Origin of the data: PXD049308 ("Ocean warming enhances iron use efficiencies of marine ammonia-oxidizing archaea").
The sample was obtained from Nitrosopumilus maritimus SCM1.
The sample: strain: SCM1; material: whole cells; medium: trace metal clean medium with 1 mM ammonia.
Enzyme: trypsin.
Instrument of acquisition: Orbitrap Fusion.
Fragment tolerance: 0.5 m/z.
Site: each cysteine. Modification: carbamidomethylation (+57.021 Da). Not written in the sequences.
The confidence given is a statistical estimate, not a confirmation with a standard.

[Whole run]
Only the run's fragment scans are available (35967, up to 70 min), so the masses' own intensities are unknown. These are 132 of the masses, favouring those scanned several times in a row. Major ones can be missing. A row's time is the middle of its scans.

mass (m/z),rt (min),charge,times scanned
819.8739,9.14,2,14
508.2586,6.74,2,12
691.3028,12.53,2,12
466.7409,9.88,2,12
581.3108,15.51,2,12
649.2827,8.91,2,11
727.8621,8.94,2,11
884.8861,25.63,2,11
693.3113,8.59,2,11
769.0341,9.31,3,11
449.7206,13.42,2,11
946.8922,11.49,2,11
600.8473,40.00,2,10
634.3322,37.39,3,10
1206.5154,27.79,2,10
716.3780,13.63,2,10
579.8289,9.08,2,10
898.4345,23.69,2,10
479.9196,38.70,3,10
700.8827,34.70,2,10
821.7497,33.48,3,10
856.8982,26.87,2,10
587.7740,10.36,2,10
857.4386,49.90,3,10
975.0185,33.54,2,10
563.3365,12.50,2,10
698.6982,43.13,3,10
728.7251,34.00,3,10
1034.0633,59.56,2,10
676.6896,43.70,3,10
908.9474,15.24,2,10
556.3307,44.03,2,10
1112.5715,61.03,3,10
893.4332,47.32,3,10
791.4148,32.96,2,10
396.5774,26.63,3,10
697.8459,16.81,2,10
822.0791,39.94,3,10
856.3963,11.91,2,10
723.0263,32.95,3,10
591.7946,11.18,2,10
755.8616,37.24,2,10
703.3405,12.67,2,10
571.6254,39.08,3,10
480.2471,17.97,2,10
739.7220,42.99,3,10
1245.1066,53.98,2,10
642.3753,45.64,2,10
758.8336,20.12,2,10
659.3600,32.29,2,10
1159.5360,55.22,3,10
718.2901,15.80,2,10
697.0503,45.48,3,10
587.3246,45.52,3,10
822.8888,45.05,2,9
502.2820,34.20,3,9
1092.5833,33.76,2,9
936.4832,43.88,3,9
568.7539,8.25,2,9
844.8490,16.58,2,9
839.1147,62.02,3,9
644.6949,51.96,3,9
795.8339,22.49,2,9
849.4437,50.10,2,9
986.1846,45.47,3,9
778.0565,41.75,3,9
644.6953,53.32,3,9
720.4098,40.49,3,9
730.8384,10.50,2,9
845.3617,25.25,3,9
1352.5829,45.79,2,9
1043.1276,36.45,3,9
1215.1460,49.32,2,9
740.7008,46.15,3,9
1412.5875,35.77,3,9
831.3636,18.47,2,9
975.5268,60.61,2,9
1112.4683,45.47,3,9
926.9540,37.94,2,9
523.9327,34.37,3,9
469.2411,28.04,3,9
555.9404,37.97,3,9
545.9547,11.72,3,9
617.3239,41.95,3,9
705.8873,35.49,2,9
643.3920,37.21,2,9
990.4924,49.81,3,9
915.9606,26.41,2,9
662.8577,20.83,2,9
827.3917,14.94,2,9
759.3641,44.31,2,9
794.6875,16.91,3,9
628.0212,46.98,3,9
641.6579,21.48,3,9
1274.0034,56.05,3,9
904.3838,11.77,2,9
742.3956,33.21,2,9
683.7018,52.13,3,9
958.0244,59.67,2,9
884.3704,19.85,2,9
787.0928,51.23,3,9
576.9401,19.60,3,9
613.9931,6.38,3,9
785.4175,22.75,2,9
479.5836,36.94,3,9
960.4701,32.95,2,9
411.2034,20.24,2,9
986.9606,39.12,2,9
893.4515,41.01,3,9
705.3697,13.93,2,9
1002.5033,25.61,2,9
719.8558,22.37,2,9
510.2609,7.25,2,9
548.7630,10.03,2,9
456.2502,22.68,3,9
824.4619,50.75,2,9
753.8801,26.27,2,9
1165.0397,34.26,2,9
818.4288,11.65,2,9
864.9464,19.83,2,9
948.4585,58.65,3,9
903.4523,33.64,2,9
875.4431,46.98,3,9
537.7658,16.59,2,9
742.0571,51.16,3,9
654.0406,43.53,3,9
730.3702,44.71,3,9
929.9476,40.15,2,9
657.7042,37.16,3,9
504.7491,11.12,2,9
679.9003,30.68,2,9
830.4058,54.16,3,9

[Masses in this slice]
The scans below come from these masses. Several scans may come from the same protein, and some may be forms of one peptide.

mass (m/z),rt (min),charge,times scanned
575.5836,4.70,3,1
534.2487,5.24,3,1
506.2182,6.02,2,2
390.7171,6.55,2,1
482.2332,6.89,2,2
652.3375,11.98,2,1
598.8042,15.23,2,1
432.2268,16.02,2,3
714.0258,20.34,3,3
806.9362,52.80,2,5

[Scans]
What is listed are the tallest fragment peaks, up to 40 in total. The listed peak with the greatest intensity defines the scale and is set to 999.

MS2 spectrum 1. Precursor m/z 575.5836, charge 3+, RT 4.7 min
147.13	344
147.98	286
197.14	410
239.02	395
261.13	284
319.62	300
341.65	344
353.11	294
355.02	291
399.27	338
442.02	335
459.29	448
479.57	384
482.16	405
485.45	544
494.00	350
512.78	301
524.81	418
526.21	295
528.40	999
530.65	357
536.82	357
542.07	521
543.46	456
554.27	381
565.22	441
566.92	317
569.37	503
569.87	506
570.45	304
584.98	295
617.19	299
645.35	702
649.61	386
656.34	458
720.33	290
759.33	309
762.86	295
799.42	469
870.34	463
Identified fragments: none made
Sequences that fit: unidentified

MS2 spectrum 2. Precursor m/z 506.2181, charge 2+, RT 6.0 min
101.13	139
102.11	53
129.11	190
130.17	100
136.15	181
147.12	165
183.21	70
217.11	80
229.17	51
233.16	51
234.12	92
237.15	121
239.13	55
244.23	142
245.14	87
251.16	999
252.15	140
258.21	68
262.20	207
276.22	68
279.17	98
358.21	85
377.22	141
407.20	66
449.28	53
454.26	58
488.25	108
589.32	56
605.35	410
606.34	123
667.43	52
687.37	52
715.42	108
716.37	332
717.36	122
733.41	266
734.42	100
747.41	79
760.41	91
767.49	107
Identified fragments:
mz,ion
129.11,y1-H2O
136.15,Imm-Y
147.12,y1
244.23,y2-H2O
251.16,a2
262.20,y2
279.17,b2
377.22,y3
407.20,b3
488.25,b4-H2O or y4-H2O
605.35,y5
606.34,y5 iso1
715.42,y6-H2O
716.37,y6-NH3
717.36,y6-NH3 iso1
733.41,y6
734.42,y6 iso1
Sequences that fit: {"DYQVEDDK": "99%"}

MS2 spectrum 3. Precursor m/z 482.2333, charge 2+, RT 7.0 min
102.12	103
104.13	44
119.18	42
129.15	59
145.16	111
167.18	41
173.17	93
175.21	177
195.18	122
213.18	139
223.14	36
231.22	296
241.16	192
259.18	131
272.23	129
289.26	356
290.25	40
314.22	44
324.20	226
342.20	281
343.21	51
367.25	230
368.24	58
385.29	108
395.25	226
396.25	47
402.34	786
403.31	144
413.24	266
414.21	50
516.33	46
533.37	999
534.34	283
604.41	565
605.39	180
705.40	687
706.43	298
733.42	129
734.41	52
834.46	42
Identified fragments:
mz,ion
102.12,a1
104.13,Imm-M
175.21,y1
231.22,a2
241.16,b2-H2O
259.18,b2
272.23,y2-NH3
289.26,y2
342.20,b3-H2O
385.29,y3-NH3
402.34,y3
403.31,y3 iso1
413.24,b4-H2O
414.21,b4-H2O iso1
516.33,y4-NH3
533.37,y4
534.34,y4 iso1
604.41,y5
605.39,y5 iso1
705.40,y6
706.43,y6 iso1
834.46,y7
Sequences that fit: {"EETAMINR": "99%"}

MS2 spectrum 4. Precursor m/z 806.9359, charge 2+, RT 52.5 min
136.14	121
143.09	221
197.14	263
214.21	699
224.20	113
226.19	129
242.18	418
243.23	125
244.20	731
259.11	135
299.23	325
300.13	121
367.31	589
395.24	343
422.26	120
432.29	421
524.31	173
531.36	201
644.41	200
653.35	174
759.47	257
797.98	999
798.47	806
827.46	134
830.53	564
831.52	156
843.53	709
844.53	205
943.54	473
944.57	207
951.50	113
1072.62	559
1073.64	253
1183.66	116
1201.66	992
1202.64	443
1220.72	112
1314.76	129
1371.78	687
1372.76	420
Identified fragments:
mz,ion
214.21,a2
224.20,b2-H2O
226.19,y2-H2O
242.18,b2
244.20,y2
299.23,b3
395.24,b4-NH3
432.29,y4
524.31,b5-NH3
531.36,y5
644.41,y6
653.35,b6-NH3
759.47,y7
797.98,p-H2O^2
830.53,y8
831.52,y8 iso1
943.54,y9
944.57,y9 iso1
951.50,b9-H2O
1072.62,y10
1073.64,y10 iso1
1183.66,y11-H2O
1201.66,y11
1202.64,y11 iso1
1220.72,b12-H2O
1314.76,y12
1371.78,y13
1372.76,y13 iso1
Sequences that fit: {"QLGIEELADLVGMPK": "99%"}

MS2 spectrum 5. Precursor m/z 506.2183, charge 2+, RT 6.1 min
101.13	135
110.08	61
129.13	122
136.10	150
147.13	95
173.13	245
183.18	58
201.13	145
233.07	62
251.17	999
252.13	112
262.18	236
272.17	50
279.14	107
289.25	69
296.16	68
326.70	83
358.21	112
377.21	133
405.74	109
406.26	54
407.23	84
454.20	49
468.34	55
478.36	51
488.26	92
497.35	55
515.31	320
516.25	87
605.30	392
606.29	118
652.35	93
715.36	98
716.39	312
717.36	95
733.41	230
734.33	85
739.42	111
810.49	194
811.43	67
Same precursor as scan 2 and at about the same time. Recurring here: scan 2's b2, b3, y1, y2, y3, y5 and y6.
Identified fragments:
mz,ion
129.13,y1-H2O
136.10,Imm-Y
147.13,y1
251.17,a2
262.18,y2
279.14,b2
358.21,y6-H2O^2
377.21,y3
407.23,b3
478.36,a4
488.26,b4-H2O or y4-H2O
497.35,p-H2O^2
605.30,y5
606.29,y5 iso1
715.36,y6-H2O
716.39,y6-NH3
717.36,y6-NH3 iso1
733.41,y6
734.33,y6 iso1
Sequences that fit: {"DYQVEDDK": "99%"}

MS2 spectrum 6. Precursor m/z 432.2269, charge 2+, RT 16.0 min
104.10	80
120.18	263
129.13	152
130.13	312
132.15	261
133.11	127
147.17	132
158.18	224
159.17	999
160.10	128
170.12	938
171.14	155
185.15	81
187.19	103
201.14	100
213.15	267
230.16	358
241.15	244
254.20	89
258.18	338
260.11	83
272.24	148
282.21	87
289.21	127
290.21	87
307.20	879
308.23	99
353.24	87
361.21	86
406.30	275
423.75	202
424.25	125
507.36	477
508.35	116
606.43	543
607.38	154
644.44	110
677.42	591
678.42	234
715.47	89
Identified fragments:
mz,ion
129.13,y1-H2O
130.13,y1-NH3
147.17,y1
230.16,a2
254.20,y4^2
258.18,b2
289.21,y2-H2O
307.20,y2
406.30,y3
507.36,y4
508.35,y4 iso1
606.43,y5
607.38,y5 iso1
677.42,y6
678.42,y6 iso1
Sequences that fit: {"WAVTVCK": "99%"}

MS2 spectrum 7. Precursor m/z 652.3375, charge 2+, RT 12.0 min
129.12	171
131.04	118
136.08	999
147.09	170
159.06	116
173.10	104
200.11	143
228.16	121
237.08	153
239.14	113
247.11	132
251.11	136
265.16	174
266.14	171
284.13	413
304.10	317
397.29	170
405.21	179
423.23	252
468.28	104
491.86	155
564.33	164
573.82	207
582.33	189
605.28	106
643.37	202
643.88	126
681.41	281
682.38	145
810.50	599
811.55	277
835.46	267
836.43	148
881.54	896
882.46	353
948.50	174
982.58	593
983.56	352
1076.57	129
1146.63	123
Identified fragments:
mz,ion
129.12,y1-H2O
131.04,a2
136.08,Imm-Y
147.09,y1
159.06,b2
284.13,y2
304.10,b3-H2O
397.29,y3
405.21,b4-H2O
423.23,b4
468.28,y4
491.86,y9^2
564.33,y5-H2O
582.33,y5
605.28,b6-H2O
643.37,p-H2O^2
681.41,y6
682.38,y6 iso1
810.50,y7
811.55,y7 iso1
836.43,b8
881.54,y8
882.46,y8 iso1
982.58,y9
983.56,y9 iso1
Sequences that fit: {"ASYTAEVNAIHK": "99%"}

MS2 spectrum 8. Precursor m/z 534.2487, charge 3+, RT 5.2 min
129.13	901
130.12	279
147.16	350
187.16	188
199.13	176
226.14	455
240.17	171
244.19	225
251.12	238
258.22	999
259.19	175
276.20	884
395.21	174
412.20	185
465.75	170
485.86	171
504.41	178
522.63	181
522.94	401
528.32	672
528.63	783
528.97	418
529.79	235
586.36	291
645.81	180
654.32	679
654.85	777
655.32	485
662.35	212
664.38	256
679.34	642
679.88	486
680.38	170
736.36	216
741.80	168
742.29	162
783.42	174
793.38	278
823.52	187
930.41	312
Identified fragments:
mz,ion
129.13,y1-H2O
147.16,y1
226.14,b2-H2O
244.19,b2
258.22,y2-H2O
276.20,y2
412.20,b4-H2O
465.75,y7^2
504.41,y4
528.63,p-H2O^3
586.36,y9^2
664.38,y5
679.34,y11^2
736.36,y12^2
793.38,y6
930.41,y7
Sequences that fit: {"ENGEIKHECLDEK": "99%"}

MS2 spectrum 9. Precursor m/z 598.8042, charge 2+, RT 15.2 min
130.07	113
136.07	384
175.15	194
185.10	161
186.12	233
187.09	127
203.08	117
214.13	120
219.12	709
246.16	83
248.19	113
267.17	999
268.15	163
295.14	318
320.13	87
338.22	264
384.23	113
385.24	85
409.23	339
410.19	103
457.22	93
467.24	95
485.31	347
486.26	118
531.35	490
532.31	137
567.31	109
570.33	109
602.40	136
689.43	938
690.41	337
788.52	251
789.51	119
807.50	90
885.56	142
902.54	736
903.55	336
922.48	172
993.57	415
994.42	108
Identified fragments:
mz,ion
130.07,y1-NH3
248.19,y2
267.17,a2
295.14,b2
409.23,b3
410.19,b3 iso1
531.35,y5
532.31,y5 iso1
567.31,a5
602.40,y6
689.43,y7
690.41,y7 iso1
788.52,y8
789.51,y8 iso1
885.56,y9-NH3
902.54,y9
903.55,y9 iso1
Sequences that fit: {"YMNVSAPSVTK": "99%"}

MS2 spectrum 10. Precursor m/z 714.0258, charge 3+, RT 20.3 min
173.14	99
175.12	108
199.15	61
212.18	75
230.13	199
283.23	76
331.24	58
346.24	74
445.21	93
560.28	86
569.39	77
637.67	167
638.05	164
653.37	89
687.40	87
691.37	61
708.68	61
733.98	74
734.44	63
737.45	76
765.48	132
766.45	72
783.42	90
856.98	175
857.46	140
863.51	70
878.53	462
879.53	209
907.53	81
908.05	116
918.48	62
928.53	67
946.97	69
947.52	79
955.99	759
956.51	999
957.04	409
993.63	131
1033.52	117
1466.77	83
Identified fragments:
mz,ion
175.12,y1
212.18,b2-H2O
230.13,b2
637.67,y16^3
653.37,y5
733.98,y12^2
783.42,y13^2
856.98,y14^2
878.53,y7
879.53,y7 iso1
907.53,y15^2
918.48,b8
946.97,y16-H2O^2
955.99,y16^2
993.63,y8
1466.77,y12
Sequences that fit: {"TKPTFVDETKDPQSYIDR": "99%"}

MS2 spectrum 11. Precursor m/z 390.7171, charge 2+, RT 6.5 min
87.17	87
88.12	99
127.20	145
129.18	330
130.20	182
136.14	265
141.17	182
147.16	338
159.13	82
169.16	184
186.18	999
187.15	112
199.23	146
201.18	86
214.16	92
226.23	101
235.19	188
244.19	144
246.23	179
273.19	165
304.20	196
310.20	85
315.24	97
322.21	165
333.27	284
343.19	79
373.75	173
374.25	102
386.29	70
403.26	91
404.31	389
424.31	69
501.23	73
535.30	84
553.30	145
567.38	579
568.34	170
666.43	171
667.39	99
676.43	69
Identified fragments:
mz,ion
87.17,a1
129.18,y1-H2O
136.14,Imm-Y
147.16,y1
186.18,a2
214.16,b2
246.23,y2
315.24,y3-H2O
333.27,y3
386.29,y4-H2O
404.31,y4
535.30,b5
567.38,y5
568.34,y5 iso1
666.43,y6
Sequences that fit: {"NVYASVK": "99%"}

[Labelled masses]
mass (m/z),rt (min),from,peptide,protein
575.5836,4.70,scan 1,unknown,-
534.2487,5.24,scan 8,ENGEIKHECLDEK,Uncharacterized protein (A9A3N7)
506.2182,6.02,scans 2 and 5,DYQVEDDK,Uncharacterized protein (A9A3N7)
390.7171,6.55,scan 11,NVYASVK,H(+)-transporting two-sector ATPase (A9A2R9)
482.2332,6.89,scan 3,EETAMINR,Uncharacterized protein (A9A2D1)
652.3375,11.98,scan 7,ASYTAEVNAIHK,Uncharacterized protein (A9A2D1)
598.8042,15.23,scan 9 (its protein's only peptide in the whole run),YMNVSAPSVTK,"Iron (Metal) dependent repressor, DtxR family (A9A3L7) (rests on one peptide)"
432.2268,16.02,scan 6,WAVTVCK,Uncharacterized protein (A9A3N7)
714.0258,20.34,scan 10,TKPTFVDETKDPQSYIDR,CARDB domain-containing protein (A9A521)
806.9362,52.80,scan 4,QLGIEELADLVGMPK,Uncharacterized protein (A9A3N7)

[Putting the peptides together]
- Scans 2, 4, 5, 6 and 8: 4 peptides of Uncharacterized protein (Nmar_1403, A9A3N7). These scans cover residues 47-61, 68-74, 89-101 and 109-116 of its 132 residues.
- Scans 3 and 7: 2 peptides of Uncharacterized protein (Nmar_0946, A9A2D1). These scans cover residues 2-13 and 49-56 of its 62 residues.